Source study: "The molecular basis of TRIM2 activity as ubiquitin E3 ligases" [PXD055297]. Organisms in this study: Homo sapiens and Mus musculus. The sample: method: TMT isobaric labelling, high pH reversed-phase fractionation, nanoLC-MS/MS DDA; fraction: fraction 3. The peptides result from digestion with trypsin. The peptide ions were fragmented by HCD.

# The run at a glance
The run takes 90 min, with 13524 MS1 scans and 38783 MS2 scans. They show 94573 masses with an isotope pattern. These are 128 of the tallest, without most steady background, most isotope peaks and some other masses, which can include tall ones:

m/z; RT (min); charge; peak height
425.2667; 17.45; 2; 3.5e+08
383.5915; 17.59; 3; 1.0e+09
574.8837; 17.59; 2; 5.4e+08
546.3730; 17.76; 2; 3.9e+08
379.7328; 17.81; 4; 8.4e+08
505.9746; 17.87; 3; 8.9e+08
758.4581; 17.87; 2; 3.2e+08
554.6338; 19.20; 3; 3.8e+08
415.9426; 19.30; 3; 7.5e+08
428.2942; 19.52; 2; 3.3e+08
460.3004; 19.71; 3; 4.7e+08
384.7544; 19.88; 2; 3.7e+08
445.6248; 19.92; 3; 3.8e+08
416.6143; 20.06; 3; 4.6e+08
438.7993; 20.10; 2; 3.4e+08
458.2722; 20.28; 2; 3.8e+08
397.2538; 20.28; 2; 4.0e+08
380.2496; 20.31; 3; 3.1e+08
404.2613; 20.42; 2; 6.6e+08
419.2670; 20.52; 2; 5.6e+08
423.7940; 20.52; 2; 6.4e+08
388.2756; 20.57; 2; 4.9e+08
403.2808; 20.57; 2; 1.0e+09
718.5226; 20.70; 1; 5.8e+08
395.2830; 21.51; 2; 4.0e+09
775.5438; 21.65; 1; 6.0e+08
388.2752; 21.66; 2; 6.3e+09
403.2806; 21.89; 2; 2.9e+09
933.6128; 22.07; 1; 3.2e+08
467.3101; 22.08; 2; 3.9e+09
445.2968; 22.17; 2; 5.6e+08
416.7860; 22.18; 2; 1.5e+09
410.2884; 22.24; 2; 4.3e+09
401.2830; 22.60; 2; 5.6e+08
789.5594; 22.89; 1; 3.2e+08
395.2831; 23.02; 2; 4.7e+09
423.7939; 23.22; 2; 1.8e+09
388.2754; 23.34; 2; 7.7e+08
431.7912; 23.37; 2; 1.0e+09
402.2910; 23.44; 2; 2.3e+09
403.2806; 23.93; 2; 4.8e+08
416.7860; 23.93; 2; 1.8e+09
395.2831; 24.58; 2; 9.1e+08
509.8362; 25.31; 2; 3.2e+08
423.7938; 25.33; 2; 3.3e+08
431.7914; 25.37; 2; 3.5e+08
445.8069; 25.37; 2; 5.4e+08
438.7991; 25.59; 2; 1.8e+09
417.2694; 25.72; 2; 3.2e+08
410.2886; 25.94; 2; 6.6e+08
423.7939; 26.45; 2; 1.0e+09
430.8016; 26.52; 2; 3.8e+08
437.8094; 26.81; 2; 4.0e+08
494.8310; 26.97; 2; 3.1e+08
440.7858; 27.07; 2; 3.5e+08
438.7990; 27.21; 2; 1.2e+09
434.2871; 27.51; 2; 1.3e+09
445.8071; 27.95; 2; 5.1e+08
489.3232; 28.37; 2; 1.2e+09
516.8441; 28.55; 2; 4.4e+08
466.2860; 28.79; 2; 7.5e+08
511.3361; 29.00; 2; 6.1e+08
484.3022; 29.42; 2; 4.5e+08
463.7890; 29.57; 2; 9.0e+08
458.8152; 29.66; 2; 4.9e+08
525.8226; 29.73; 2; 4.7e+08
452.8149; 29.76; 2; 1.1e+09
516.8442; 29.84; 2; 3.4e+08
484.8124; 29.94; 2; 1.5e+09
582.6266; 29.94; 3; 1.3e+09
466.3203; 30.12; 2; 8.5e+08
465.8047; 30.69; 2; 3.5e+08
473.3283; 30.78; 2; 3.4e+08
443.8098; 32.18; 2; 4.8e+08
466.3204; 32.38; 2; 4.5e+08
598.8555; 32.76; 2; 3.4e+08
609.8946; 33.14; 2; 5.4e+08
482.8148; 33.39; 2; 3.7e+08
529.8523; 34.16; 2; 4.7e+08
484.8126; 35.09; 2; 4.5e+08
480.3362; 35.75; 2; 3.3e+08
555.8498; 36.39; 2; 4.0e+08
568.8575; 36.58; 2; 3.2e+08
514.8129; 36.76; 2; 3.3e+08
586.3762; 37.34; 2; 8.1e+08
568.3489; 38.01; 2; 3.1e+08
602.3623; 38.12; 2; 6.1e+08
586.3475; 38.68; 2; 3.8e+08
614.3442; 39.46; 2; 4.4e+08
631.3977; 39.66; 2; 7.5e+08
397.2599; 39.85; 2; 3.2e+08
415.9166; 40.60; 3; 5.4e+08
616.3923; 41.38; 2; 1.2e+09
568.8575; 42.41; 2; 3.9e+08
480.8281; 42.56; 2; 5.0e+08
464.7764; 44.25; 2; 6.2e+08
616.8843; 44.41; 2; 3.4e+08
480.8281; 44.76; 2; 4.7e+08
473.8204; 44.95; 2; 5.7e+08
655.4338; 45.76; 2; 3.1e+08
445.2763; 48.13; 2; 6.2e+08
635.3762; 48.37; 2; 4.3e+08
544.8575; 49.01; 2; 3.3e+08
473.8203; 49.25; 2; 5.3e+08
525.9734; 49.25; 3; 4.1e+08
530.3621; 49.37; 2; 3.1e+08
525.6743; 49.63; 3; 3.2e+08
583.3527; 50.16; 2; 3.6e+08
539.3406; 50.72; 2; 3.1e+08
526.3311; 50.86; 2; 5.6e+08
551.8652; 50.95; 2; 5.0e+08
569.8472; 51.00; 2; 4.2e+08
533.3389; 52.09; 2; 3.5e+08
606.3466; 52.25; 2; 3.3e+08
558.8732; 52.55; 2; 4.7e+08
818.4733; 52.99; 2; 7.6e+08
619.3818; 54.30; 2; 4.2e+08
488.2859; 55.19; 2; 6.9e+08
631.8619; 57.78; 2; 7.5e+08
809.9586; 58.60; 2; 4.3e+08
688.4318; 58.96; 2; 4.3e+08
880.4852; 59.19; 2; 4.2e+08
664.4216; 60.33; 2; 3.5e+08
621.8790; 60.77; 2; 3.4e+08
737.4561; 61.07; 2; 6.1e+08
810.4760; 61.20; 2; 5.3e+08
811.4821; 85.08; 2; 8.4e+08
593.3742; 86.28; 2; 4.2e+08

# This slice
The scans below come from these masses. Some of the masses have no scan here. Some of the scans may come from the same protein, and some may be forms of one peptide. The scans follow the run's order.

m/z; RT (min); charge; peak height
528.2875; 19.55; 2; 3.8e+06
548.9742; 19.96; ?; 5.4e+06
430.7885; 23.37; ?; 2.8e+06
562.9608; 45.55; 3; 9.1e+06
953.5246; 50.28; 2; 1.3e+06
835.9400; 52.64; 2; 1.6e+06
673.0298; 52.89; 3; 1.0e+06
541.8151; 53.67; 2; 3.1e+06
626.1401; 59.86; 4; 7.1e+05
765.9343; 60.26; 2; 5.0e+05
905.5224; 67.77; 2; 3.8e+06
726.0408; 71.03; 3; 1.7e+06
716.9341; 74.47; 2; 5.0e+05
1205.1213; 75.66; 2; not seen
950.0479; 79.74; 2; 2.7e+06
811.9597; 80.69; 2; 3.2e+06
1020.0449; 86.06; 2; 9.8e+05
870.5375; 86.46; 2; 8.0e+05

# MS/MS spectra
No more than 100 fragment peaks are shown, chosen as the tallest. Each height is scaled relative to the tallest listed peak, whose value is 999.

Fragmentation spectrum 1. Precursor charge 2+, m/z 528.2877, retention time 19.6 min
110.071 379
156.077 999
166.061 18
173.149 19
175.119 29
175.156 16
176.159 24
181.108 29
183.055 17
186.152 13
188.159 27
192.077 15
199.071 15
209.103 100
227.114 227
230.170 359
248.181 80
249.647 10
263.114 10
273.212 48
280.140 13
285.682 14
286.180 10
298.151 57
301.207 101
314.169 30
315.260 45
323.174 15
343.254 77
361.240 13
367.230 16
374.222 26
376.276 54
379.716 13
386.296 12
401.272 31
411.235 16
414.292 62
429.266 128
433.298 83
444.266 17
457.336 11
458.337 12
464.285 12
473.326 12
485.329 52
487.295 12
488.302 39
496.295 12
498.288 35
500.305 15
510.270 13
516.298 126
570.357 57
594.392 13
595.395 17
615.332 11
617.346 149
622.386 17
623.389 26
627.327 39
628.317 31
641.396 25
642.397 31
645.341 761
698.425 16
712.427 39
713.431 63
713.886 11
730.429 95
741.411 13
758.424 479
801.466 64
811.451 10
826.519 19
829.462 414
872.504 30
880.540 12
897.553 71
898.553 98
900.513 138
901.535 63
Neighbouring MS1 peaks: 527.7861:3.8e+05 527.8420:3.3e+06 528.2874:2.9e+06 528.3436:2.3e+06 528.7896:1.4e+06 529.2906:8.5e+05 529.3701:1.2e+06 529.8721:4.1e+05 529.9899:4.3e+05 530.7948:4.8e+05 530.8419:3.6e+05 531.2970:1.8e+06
Proposed peptide: [+229.1629]-AQSELAAH (99%)
Fragment ions: 110.071 imm(H), 156.077 y1, 209.103 y2-H2O, 227.114 y2, 230.170 tag ion, 273.212 a1, 280.140 y3-H2O, 298.151 y3, 301.207 b1, 314.169 internal ELA, 401.272 a2, 411.235 y4, 429.266 b2, 488.302 a3, 498.288 b3-H2O, 516.298 b3, 617.346 a4, 627.327 b4-H2O, 628.317 b4-NH3, 645.341 b4, 730.429 a5, 758.424 b5, 801.466 a6, 811.451 b6-H2O, 829.462 b6

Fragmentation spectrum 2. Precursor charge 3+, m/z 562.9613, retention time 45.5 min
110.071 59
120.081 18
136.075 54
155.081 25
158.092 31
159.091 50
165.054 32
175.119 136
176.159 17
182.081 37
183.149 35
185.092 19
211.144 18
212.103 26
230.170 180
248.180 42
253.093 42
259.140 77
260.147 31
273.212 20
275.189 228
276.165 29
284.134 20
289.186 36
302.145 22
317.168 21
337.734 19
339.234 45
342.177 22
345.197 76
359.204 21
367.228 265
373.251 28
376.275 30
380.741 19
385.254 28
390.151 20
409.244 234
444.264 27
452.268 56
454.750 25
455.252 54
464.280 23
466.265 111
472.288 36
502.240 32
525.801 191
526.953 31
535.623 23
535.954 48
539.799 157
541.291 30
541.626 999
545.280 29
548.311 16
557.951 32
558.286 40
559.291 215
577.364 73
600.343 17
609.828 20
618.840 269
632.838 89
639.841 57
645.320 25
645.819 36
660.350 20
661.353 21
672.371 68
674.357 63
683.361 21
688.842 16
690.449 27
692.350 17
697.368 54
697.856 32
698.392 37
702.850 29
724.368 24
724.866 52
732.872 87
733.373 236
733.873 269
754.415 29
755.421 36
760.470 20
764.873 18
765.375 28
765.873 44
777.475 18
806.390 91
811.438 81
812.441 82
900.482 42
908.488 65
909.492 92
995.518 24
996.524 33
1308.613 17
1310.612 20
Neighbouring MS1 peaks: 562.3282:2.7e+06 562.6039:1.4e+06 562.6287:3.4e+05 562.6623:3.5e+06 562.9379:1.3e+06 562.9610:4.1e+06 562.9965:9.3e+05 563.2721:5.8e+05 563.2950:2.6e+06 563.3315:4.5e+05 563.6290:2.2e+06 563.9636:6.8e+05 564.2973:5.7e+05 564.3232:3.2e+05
Proposed peptide: [+229.1629]-DK[+229.1629]DNFWM[+15.9949]TR (99%)
Fragment ions: 120.081 imm(F), 158.092 y1-NH3, 159.091 imm(W), 175.119 y1, 212.103 y3^2, 230.170 tag ion, 259.140 y2-NH3, 276.165 y2, 345.197 b1, 359.204 y3-CH4SO, 409.244 b3^2, 466.265 b4^2, 539.799 b5^2, 541.626 precursor-CH4SO^3, 545.280 y4-CH4SO, 632.838 b6^2, 692.350 y5-CH4SO, 806.390 y6-CH4SO
Likely interfering peptide: [+229.1629]-HPLLSPGGPQSPLR, charge 3, m/z 562.33; its peaks: 385.254 y3, 464.280 b2, 472.288 y4, 577.364 b3, 600.343 y5, 690.449 b4, 754.415 y7, 777.475 b5, 811.438 y8, 908.488 y9, 995.518 y10

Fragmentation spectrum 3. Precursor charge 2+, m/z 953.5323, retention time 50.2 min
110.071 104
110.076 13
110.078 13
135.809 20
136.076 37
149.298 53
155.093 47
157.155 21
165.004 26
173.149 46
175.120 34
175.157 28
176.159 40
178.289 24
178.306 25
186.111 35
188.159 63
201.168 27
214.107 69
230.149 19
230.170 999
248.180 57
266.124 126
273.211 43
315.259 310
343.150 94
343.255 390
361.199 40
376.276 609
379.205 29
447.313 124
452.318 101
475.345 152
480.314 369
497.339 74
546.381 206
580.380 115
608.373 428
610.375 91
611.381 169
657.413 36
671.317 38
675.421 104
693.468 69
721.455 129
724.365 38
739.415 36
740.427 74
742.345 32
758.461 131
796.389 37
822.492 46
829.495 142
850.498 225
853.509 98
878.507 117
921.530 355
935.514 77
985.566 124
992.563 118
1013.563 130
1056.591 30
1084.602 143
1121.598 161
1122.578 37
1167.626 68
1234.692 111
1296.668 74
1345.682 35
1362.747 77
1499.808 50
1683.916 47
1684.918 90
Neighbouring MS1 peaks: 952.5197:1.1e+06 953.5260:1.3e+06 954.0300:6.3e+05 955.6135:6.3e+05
Proposed peptide: [+229.1629]-IHQIEYAM[+15.9949]EAVK[+229.1629] (99%)
Fragment ions: 110.071 imm(H), 136.076 imm(Y), 230.170 tag ion, 266.124 internal HQ, 315.259 a1, 343.255 b1, 376.276 y1, 452.318 a2, 475.345 y2, 480.314 b2, 546.381 y3, 580.380 a3, 608.373 b3, 657.413 y4-H2O, 675.421 y4, 721.455 b4, 758.461 y5-CH4SO, 829.495 y6-CH4SO, 850.498 b5, 921.530 precursor-CH4SO^2, 985.566 a6, 992.563 y7-CH4SO, 1013.563 b6, 1084.602 b7, 1121.598 y8-CH4SO, 1234.692 y9-CH4SO, 1362.747 y10-CH4SO, 1499.808 y11-CH4SO

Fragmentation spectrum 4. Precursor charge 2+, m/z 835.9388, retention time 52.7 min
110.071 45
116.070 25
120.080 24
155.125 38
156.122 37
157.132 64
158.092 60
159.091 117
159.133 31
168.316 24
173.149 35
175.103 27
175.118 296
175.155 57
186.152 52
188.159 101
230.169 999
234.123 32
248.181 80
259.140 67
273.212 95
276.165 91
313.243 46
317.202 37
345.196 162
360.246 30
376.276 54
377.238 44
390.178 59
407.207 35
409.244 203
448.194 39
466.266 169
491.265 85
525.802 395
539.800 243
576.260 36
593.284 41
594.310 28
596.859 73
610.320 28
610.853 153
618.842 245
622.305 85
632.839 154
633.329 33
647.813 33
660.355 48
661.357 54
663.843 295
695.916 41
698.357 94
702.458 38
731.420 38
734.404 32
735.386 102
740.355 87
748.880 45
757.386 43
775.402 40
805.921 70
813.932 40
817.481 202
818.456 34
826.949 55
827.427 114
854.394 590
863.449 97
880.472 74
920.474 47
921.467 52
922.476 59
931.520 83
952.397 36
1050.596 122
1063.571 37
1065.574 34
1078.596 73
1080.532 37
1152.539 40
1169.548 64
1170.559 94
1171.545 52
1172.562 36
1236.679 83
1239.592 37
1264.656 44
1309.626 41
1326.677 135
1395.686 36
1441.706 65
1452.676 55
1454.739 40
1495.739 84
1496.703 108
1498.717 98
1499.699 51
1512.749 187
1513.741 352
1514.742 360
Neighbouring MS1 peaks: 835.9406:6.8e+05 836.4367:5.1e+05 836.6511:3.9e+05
Relative to scan 2, this peptide measures about 16.00 Da lighter. Shared peaks include scan 2's b1, b4^2, b5^2, b6^2, y1 and y2.
Proposed peptide: [+229.1629]-DK[+229.1629]DNFWMTR (99%)
Fragment ions: 120.080 imm(F), 158.092 y1-NH3, 159.091 imm(W), 175.118 y1, 230.169 tag ion, 259.140 y2-NH3, 276.165 y2, 317.202 a1, 345.196 b1, 390.178 y3-NH3, 407.207 y3, 448.194 internal NFW, 466.266 b4^2, 539.800 b5^2, 576.260 y4-NH3, 593.284 y4, 632.839 b6^2, 663.843 y8^2, 698.357 b7^2, 702.458 b2, 734.404 internal K[+229.1629]DNF, 740.355 y5, 748.880 b8^2, 817.481 b3, 827.427 precursor-NH3^2, 854.394 y6, 931.520 b4, 952.397 y7-NH3, 1050.596 a5, 1078.596 b5, 1236.679 a6, 1264.656 b6, 1326.677 y8

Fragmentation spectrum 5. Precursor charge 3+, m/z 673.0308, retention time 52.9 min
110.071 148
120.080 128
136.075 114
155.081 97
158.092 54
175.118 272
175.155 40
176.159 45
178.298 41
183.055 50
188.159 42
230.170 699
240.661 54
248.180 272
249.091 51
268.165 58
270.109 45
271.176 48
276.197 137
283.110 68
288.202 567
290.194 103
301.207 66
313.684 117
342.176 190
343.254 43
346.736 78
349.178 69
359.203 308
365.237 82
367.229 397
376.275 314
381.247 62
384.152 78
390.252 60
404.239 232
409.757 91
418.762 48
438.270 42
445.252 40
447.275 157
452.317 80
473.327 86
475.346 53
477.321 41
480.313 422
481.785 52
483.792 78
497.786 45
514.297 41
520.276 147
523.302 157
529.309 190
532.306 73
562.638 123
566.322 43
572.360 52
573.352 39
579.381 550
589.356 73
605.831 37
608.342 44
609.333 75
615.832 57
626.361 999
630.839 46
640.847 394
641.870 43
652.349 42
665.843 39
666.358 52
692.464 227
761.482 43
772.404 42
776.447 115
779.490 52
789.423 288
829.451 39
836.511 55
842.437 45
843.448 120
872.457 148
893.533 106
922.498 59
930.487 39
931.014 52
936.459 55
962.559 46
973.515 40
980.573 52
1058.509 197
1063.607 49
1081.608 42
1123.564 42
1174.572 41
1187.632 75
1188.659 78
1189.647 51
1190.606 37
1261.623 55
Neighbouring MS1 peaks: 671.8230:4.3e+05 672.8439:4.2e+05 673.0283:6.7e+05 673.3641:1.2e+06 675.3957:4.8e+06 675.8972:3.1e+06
Proposed peptide: [+229.1629]-HIVLSGGSTM[+15.9949]YPGLPSR (99%)
Fragment ions: 110.071 imm(H), 136.075 imm(Y), 155.081 internal PG, 158.092 y1-NH3, 175.118 y1, 230.170 tag ion, 240.661 b2^2, 249.091 internal TM[+15.9949], 268.165 internal PGL, 290.194 b3^2, 313.684 y6^2, 342.176 y3-NH3, 346.736 b4^2, 359.203 y3, 367.229 b1, 381.247 b5-H2O^2, 390.252 b5^2, 409.757 b6-H2O^2, 418.762 b6^2, 438.270 b7-H2O^2, 447.275 b7^2, 452.317 a2, 480.313 b2, 481.785 b8-H2O^2, 529.309 y5, 532.306 b9-H2O^2, 579.381 b3, 605.831 b10-H2O^2, 609.333 y6-NH3, 626.361 y6, 692.464 b4, 761.482 b5-H2O, 772.404 y7-NH3, 779.490 b5, 789.423 y7, 836.511 b6, 872.457 y8-CH4SO, 893.533 b7, 936.459 y8, 962.559 b8-H2O, 973.515 y9-CH4SO, 980.573 b8, 1063.607 b9-H2O, 1261.623 y13-CH4SO

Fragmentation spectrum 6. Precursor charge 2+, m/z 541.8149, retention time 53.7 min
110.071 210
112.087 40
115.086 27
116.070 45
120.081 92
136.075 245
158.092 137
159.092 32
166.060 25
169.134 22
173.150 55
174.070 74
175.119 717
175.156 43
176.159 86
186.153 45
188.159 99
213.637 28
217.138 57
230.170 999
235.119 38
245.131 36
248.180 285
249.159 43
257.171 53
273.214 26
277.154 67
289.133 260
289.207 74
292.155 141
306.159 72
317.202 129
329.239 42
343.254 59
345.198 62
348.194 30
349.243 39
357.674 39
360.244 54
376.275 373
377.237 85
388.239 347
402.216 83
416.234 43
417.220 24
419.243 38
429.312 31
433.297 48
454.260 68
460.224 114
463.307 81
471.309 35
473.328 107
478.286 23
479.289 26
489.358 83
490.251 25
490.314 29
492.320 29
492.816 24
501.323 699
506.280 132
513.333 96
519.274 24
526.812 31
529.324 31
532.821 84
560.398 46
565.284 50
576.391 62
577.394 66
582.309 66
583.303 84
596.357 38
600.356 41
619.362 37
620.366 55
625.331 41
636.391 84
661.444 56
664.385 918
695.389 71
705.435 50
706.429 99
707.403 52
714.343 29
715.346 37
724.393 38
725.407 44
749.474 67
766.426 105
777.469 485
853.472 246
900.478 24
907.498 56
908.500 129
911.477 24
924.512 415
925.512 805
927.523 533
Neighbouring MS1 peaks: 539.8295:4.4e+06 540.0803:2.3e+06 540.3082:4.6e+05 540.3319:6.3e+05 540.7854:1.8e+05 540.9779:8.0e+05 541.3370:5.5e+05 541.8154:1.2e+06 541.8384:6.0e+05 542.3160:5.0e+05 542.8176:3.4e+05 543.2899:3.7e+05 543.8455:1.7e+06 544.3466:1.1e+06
Proposed peptide: [+229.1629]-SAIYLMR (99%)
Fragment ions: 112.087 imm(R-NH3), 136.075 imm(Y), 158.092 y1-NH3, 175.119 y1, 230.170 tag ion, 289.133 y2-NH3, 289.207 a1, 306.159 y2, 317.202 b1, 348.194 internal AIY, 360.244 a2, 388.239 b2, 402.216 y3-NH3, 419.243 y3, 473.328 a3, 501.323 b3, 565.284 y4-NH3, 582.309 y4, 636.391 a4, 664.385 b4, 695.389 y5, 749.474 a5, 766.426 y6, 777.469 b5

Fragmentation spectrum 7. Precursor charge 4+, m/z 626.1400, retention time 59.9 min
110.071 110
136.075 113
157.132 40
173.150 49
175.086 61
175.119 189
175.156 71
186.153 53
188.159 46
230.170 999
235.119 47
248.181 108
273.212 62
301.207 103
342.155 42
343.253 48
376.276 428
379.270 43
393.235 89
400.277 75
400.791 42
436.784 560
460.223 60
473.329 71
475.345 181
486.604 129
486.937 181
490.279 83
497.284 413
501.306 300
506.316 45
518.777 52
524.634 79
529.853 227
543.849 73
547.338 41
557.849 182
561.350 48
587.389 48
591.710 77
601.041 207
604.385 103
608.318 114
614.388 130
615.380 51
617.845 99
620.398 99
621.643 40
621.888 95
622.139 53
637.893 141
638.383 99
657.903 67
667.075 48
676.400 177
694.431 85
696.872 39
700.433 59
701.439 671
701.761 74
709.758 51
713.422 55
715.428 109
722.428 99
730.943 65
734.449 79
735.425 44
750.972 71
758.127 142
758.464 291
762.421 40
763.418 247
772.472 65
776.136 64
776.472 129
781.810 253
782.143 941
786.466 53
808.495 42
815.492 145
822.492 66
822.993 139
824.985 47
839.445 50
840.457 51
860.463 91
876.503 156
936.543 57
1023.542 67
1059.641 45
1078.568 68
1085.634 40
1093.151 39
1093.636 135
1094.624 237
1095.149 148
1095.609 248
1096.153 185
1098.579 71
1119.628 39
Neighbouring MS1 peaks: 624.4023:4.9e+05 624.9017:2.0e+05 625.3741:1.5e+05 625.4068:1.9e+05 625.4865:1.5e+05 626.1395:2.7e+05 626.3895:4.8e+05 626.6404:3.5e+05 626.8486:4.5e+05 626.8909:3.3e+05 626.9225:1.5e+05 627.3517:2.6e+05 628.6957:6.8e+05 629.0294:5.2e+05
Proposed peptide: [+229.1629]-AVK[+229.1629]DELLSEK[+229.1629]PEVK[+229.1629] (99%)
Fragment ions: 230.170 tag ion, 273.212 a1, 301.207 b1, 376.276 y1, 379.270 b3^2, 400.277 b2, 436.784 b4^2, 475.345 y2, 501.306 b5^2, 529.853 y5^2, 557.849 b6^2, 601.041 b10^3, 604.385 y3, 614.388 b7^2, 621.643 precursor-H2O^4, 621.888 precursor-NH3^4, 622.139 precursor-NH3^4 iso1, 637.893 y7^2, 657.903 b8^2, 676.400 b12^3, 694.431 y8^2, 701.439 y4, 713.422 b9-H2O^2, 722.428 b9^2, 734.449 y13^3, 750.972 y9^2, 815.492 y10^2

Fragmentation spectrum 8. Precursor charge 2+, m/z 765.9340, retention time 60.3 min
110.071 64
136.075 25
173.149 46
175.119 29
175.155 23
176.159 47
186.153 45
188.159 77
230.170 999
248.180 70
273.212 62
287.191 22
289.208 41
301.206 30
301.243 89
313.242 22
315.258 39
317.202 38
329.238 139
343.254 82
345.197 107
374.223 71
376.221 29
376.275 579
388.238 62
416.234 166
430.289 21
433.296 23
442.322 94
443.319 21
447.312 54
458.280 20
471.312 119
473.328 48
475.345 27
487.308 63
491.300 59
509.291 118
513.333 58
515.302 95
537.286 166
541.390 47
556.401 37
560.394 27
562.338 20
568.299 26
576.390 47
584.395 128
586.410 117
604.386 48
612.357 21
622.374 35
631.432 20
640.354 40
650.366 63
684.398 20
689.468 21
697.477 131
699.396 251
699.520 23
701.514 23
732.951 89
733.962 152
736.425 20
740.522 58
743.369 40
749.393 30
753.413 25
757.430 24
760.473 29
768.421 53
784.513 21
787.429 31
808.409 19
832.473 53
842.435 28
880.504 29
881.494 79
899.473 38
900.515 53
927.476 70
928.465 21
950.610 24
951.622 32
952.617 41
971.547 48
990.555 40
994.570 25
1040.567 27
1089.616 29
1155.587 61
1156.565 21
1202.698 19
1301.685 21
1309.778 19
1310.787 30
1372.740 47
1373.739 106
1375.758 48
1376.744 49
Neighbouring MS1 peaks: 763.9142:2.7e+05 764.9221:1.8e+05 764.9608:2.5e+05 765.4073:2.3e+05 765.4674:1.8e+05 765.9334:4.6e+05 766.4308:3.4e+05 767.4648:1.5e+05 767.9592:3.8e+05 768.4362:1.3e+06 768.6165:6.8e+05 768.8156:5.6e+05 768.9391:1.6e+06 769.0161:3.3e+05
Proposed peptide: [+229.1629]-SGYINYLDK[+229.1629] (99%)
Fragment ions: 136.075 imm(Y), 230.170 tag ion, 289.208 a1, 317.202 b1, 374.223 b2, 376.275 y1, 491.300 y2, 509.291 a3, 537.286 b3, 604.386 y3, 622.374 a4, 650.366 b4, 881.494 y5, 927.476 b6, 994.570 y6, 1040.567 b7, 1155.587 b8

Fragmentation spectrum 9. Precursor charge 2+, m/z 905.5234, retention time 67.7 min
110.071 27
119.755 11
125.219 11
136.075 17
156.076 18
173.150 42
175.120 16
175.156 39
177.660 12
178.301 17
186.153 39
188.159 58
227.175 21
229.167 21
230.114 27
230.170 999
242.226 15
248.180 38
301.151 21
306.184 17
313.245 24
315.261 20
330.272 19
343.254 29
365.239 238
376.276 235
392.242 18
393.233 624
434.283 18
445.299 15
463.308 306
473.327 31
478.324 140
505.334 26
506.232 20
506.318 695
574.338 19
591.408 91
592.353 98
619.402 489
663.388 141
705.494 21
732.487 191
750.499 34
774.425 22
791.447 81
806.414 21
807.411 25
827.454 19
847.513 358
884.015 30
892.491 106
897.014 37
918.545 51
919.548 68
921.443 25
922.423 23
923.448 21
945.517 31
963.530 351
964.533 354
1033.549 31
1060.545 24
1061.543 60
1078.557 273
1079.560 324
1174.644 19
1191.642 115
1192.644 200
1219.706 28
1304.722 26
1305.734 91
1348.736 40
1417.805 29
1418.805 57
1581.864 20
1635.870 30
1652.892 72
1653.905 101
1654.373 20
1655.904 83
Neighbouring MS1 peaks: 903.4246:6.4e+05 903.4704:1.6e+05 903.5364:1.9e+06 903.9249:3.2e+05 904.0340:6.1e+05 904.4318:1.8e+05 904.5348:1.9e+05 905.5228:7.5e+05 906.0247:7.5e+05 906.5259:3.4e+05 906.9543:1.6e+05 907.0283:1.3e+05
Proposed peptide: [+229.1629]-YLILN[+0.9840]ATQAESK[+229.1629] (99%)
Fragment ions: 136.075 imm(Y), 227.175 internal LI, 230.114 internal TQ, 230.170 tag ion, 301.151 internal ATQ, 365.239 a1, 376.276 y1, 393.233 b1, 445.299 y2-H2O, 463.308 y2, 478.324 a2, 506.318 b2, 574.338 y3-H2O, 591.408 a3, 592.353 y3, 619.402 b3, 663.388 y4, 732.487 b4, 774.425 y5-NH3, 791.447 y5, 847.513 b5, 892.491 y6, 897.014 precursor-NH3^2, 918.545 b6, 945.517 y7-H2O, 963.530 y7, 964.533 y7 iso1, 1060.545 y8-H2O, 1078.557 y8, 1079.560 y8 iso1, 1191.642 y9, 1304.722 y10, 1417.805 y11

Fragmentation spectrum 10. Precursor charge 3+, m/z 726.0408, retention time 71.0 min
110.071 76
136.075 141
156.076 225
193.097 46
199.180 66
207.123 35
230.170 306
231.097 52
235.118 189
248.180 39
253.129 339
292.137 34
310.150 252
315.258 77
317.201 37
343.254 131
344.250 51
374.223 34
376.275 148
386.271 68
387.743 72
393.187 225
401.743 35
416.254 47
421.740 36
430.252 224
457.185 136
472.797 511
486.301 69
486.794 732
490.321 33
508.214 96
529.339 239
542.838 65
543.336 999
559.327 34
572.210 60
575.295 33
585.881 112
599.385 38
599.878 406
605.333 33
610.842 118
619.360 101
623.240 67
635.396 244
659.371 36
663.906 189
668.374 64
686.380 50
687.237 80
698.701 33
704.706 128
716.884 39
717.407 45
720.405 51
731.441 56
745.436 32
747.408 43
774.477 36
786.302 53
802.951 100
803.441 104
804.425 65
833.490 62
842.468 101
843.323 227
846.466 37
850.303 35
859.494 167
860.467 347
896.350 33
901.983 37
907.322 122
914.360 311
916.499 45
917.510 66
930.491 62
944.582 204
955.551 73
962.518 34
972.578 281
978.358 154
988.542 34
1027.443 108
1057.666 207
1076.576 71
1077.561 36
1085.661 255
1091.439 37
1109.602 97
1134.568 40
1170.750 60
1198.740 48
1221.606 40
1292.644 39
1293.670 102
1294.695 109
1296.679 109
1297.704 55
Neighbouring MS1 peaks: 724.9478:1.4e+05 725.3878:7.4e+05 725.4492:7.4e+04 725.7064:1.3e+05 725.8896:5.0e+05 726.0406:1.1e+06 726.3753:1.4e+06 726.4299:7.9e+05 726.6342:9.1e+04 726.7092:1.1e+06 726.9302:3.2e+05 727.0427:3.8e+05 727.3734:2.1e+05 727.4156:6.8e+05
Proposed peptide: [+229.1629]-RPYGVGLLIAGYDDM[+15.9949]GPH (99%)
Fragment ions: 110.071 imm(H), 136.075 imm(Y), 156.076 y1, 230.170 tag ion, 235.118 y2-H2O, 253.129 y2, 310.150 y3, 386.271 b1, 393.187 y4-CH4SO, 401.743 b5^2, 421.740 b6-NH3^2, 430.252 b6^2, 457.185 y4, 486.794 b7^2, 508.214 y5-CH4SO, 543.336 b8^2, 572.210 y5, 599.878 b9^2, 623.240 y6-CH4SO, 635.396 b10^2, 663.906 b11^2, 686.380 b4-NH3, 687.237 y6, 704.706 precursor-CH4SO^3, 745.436 b12^2, 786.302 y7-CH4SO, 802.951 b13^2, 842.468 b6-NH3, 843.323 y8-CH4SO, 850.303 y7, 859.494 b6, 860.467 b14^2, 907.322 y8, 914.360 y9-CH4SO, 944.582 a7, 955.551 b7-NH3, 972.578 b7, 978.358 y9, 1027.443 y10-CH4SO, 1057.666 a8, 1085.661 b8, 1091.439 y10, 1170.750 a9, 1198.740 b9

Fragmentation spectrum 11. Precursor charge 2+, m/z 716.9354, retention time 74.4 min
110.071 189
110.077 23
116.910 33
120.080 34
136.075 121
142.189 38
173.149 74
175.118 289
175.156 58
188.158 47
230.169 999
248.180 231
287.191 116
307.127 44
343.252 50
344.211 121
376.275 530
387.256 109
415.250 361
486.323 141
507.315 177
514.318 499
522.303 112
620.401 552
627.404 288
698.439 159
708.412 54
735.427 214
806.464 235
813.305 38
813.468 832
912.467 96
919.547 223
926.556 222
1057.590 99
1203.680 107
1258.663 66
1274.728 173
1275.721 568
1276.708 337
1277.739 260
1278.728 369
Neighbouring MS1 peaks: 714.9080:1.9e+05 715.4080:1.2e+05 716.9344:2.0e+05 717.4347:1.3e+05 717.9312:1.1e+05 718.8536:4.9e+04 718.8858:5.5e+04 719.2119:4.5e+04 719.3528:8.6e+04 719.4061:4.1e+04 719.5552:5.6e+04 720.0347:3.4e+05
Proposed peptide: [+229.1629]-GGAVLADIMK[+229.1629] (99%)
Fragment ions: 230.169 tag ion, 287.191 b1, 344.211 b2, 376.275 y1, 387.256 a3, 415.250 b3, 486.323 a4, 507.315 y2, 514.318 b4, 620.401 y3, 627.404 b5, 698.439 b6, 735.427 y4, 806.464 y5, 813.468 b7, 919.547 y6, 926.556 b8, 1057.590 b9

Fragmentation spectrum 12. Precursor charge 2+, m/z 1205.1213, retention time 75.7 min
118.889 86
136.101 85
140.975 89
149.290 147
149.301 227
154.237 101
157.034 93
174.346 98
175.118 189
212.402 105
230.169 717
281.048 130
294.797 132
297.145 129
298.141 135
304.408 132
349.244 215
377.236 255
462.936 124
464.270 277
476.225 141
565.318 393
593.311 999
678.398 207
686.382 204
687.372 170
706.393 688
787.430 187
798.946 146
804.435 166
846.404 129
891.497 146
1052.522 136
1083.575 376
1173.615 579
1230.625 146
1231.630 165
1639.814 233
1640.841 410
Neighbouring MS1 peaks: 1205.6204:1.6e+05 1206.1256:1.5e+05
Proposed peptide: [+229.1629]-FSELPTQM[+15.9949]FPAGATPAEITR (90%)
Fragment ions: 175.118 y1, 230.169 tag ion, 298.141 internal PAE, 349.244 a1, 377.236 b1, 464.270 b2, 565.318 a3, 593.311 b3, 678.398 a4, 686.382 y6, 706.393 b4, 787.430 y7, 1083.575 y11

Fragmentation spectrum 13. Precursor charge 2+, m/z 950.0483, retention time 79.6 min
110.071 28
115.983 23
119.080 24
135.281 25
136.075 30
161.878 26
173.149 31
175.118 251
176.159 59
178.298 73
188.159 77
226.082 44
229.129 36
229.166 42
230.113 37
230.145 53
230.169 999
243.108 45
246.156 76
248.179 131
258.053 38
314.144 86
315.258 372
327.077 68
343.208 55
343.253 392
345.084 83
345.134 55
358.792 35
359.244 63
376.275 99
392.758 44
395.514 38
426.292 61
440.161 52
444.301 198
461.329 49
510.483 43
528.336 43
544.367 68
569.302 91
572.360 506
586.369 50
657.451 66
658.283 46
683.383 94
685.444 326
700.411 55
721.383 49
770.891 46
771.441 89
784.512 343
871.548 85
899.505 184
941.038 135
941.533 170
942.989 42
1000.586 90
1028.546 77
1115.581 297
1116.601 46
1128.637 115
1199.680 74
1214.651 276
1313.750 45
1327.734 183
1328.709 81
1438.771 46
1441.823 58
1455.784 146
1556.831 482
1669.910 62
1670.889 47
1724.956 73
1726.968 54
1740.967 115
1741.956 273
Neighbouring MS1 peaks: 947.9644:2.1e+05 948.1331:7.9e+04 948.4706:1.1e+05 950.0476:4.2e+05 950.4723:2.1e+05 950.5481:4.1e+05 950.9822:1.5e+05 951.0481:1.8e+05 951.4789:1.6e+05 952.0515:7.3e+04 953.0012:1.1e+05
Proposed peptide: [+229.1629]-ITQLVSEQANQVLAR (99%)
Fragment ions: 175.118 y1, 229.129 y2-NH3, 230.113 internal TQ, 230.169 tag ion, 243.108 internal NQ, 246.156 y2, 314.144 internal QAN, 315.258 a1, 343.253 b1, 359.244 y3, 426.292 b2-H2O, 444.301 b2, 544.367 a3, 572.360 b3, 586.369 y5, 657.451 a4, 683.383 y6-NH3, 685.444 b4, 700.411 y6, 771.441 y7, 784.512 b5, 871.548 b6, 899.505 y8, 941.038 precursor-H2O^2, 941.533 precursor-NH3^2, 1000.586 b7, 1028.546 y9, 1115.581 y10, 1128.637 b8, 1199.680 b9, 1214.651 y11, 1327.734 y12, 1438.771 y13-NH3, 1455.784 y13, 1556.831 y14, 1724.956 b14

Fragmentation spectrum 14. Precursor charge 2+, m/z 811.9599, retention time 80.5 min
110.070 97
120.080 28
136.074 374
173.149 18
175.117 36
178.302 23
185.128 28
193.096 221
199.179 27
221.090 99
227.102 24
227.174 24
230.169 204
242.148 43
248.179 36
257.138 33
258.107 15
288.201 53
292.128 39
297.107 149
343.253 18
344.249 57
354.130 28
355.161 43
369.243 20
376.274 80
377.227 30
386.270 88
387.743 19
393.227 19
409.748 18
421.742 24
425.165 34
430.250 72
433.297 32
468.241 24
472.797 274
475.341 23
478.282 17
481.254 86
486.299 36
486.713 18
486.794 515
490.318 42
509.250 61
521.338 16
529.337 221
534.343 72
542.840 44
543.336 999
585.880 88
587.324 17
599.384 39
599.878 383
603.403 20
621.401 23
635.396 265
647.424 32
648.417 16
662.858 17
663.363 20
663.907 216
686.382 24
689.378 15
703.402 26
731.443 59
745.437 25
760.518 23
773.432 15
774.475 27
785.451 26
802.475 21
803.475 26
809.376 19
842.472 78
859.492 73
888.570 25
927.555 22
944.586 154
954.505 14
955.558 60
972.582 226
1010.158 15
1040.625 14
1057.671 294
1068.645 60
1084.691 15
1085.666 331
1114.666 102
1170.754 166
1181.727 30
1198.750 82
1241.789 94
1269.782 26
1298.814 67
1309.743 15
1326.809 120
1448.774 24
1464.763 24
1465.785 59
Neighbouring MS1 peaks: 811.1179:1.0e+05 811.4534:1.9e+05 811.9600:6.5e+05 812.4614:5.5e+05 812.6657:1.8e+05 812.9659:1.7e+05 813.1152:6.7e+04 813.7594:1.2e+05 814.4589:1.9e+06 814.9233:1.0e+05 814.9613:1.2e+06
Compared with scan 10, this peptide measures about 553.20 Da lighter. Shared peaks include that scan's b7^2, b8, b8^2, b9, b9^2, b10^2, b11^2 and b12^2. Moved by the same mass: that scan's y7 to 297.107 (y2 here), y8 to 354.130 (y3 here), y9 to 425.165 (y4 here).
Proposed peptide: [+229.1629]-RPYGVGLLIAGYD (99%)
Fragment ions: 136.074 imm(Y), 185.128 internal IA, 193.096 internal YG-CO, 199.179 internal LL-CO, 221.090 internal YG, 227.174 internal LL, 230.169 tag ion, 242.148 internal IAG, 292.128 internal AGY, 297.107 y2, 354.130 y3, 386.270 b1, 421.742 b6-NH3^2, 425.165 y4, 430.250 b6^2, 478.282 b7-NH3^2, 486.794 b7^2, 543.336 b8^2, 599.878 b9^2, 635.396 b10^2, 663.907 b11^2, 686.382 b4-NH3, 703.402 b4, 745.437 b12^2, 774.475 a5, 785.451 b5-NH3, 802.475 b5, 842.472 b6-NH3, 859.492 b6, 944.586 a7, 955.558 b7-NH3, 972.582 b7, 1057.671 a8, 1068.645 b8-NH3, 1085.666 b8, 1170.754 a9, 1181.727 b9-NH3, 1198.750 b9, 1241.789 a10, 1269.782 b10, 1298.814 a11, 1326.809 b11

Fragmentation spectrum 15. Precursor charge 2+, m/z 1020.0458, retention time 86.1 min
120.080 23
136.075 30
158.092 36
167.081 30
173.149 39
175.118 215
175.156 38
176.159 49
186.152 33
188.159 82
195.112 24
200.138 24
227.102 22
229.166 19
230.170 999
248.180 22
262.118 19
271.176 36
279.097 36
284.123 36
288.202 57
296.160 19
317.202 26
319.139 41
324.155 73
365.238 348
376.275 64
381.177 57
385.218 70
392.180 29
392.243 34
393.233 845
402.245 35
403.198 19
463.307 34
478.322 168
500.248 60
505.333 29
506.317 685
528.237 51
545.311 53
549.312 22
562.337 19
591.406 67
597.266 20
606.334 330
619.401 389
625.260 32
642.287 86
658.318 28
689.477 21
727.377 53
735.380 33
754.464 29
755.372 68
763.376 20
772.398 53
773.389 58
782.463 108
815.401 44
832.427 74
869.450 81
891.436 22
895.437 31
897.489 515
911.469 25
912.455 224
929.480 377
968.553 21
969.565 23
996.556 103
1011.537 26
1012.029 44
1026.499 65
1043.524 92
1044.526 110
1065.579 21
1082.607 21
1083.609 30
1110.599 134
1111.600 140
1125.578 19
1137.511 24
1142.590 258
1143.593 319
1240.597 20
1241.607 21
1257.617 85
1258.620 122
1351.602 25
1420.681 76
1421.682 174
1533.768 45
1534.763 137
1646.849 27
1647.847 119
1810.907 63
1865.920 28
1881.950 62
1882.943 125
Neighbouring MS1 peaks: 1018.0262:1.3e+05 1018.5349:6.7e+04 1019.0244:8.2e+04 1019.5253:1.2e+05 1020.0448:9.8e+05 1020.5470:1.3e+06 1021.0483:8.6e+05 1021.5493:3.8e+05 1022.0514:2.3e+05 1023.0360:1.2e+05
Proposed peptide: [+229.1629]-YLLYDVNPPEGFNLR (99%)
Fragment ions: 120.080 imm(F), 136.075 imm(Y), 158.092 y1-NH3, 175.118 y1, 195.112 internal PP, 227.102 internal PE, 230.170 tag ion, 262.118 internal FN, 271.176 y2-NH3, 279.097 internal YD, 284.123 internal PEG, 288.202 y2, 319.139 internal GFN, 324.155 internal PPE, 365.238 a1, 381.177 internal PPEG, 385.218 y3-NH3, 392.180 internal LYD, 393.233 b1, 402.245 y3, 478.322 a2, 506.317 b2, 549.312 y4, 591.406 a3, 606.334 y5, 619.401 b3, 642.287 internal PPEGFN, 658.318 internal PEGFNL, 735.380 y6, 754.464 a4, 782.463 b4, 815.401 y7-NH3, 832.427 y7, 897.489 b5, 911.469 y8-H2O, 912.455 y8-NH3, 929.480 y8, 996.556 b6, 1026.499 y9-NH3, 1043.524 y9, 1044.526 y9 iso1, 1082.607 a7, 1110.599 b7, 1111.600 b7 iso1, 1142.590 y10, 1143.593 y10 iso1, 1240.597 y11-NH3, 1241.607 y11-NH3 iso1, 1257.617 y11, 1258.620 y11 iso1, 1420.681 y12, 1533.768 y13, 1646.849 y14

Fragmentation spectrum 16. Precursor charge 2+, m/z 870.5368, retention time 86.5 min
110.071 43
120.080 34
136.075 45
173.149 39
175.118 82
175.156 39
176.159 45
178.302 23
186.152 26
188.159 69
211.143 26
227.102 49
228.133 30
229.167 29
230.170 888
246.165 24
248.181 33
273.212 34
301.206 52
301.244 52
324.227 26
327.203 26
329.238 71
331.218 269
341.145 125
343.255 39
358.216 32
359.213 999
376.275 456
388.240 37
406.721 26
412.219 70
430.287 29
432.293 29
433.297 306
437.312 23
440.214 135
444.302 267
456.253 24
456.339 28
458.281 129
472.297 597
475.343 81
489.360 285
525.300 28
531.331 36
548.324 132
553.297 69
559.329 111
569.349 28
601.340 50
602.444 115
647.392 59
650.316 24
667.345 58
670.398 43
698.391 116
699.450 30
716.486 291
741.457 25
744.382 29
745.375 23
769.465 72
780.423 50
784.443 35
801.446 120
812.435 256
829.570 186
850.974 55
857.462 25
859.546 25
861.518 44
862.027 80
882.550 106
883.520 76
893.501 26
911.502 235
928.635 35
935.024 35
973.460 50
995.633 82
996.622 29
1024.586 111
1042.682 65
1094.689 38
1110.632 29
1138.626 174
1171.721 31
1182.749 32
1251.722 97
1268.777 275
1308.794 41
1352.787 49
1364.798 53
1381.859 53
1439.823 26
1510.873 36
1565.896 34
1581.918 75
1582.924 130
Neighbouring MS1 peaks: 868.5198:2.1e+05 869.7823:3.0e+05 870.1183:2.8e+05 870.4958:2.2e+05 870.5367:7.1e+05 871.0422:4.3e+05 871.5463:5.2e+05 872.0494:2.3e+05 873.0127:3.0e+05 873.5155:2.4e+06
Proposed peptide: [+229.1629]-ELPENVINILK[+229.1629] (99%)
Fragment ions: 211.143 internal LP, 227.102 internal PE, 228.133 internal IN, 230.170 tag ion, 327.203 internal NVI, 331.218 a1, 341.145 internal PEN, 359.213 b1, 376.275 y1, 440.214 internal PENV, 444.302 a2, 472.297 b2, 489.360 y2, 553.297 internal PENVI, 569.349 b3, 602.444 y3, 667.345 internal PENVIN, 670.398 a4, 698.391 b4, 716.486 y4, 784.443 a5, 812.435 b5, 829.570 y5, 862.027 precursor-NH3^2, 893.501 b6-H2O, 911.502 b6, 928.635 y6, 1024.586 b7, 1042.682 y7, 1110.632 a8, 1138.626 b8, 1171.721 y8, 1251.722 b9, 1268.777 y9, 1364.798 b10, 1381.859 y10

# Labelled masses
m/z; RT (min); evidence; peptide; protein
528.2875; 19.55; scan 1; [+229.1629]-AQSELAAH; Psma1
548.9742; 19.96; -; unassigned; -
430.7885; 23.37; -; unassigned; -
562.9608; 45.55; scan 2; [+229.1629]-DK[+229.1629]DNFWM[+15.9949]TR; Actr2
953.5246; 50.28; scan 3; [+229.1629]-IHQIEYAM[+15.9949]EAVK[+229.1629]; Psma1
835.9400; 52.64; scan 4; [+229.1629]-DK[+229.1629]DNFWMTR; Actr2
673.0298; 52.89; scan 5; [+229.1629]-HIVLSGGSTM[+15.9949]YPGLPSR; Actr2
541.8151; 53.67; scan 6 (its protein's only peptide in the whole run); [+229.1629]-SAIYLMR; Itfg1 (rests on one peptide)
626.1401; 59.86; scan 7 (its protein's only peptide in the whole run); [+229.1629]-AVK[+229.1629]DELLSEK[+229.1629]PEVK[+229.1629]; Nfia (rests on one peptide)
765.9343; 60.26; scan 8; [+229.1629]-SGYINYLDK[+229.1629]; Wdr1
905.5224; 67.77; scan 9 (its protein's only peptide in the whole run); [+229.1629]-YLILN[+0.9840]ATQAESK[+229.1629]; Ywhab (rests on one peptide)
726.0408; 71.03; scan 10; [+229.1629]-RPYGVGLLIAGYDDM[+15.9949]GPH; Psma1
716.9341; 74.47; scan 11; [+229.1629]-GGAVLADIMK[+229.1629]; Actr2
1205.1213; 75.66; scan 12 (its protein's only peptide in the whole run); [+229.1629]-FSELPTQM[+15.9949]FPAGATPAEITR; Aar2 (rests on one peptide)
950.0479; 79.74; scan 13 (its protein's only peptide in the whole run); [+229.1629]-ITQLVSEQANQVLAR; Kif21a (rests on one peptide)
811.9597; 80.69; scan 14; [+229.1629]-RPYGVGLLIAGYD; Psma1
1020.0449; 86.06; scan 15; [+229.1629]-YLLYDVNPPEGFNLR; Pofut2
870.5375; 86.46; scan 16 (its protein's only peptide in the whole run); [+229.1629]-ELPENVINILK[+229.1629]; Tbck (rests on one peptide)

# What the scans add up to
- Scans 1, 3, 10 and 14: 4 peptides of Proteasome subunit alpha type-1 (Psma1, Q9R1P4). These scans cover residues 19-30, 52-59 and 126-143 of its 263 residues.
- Scans 2, 4, 5 and 11: 3 peptides of Actin-related protein 2 (Actr2, P61161). These scans cover residues 300-316 and 357-375 of its 394 residues.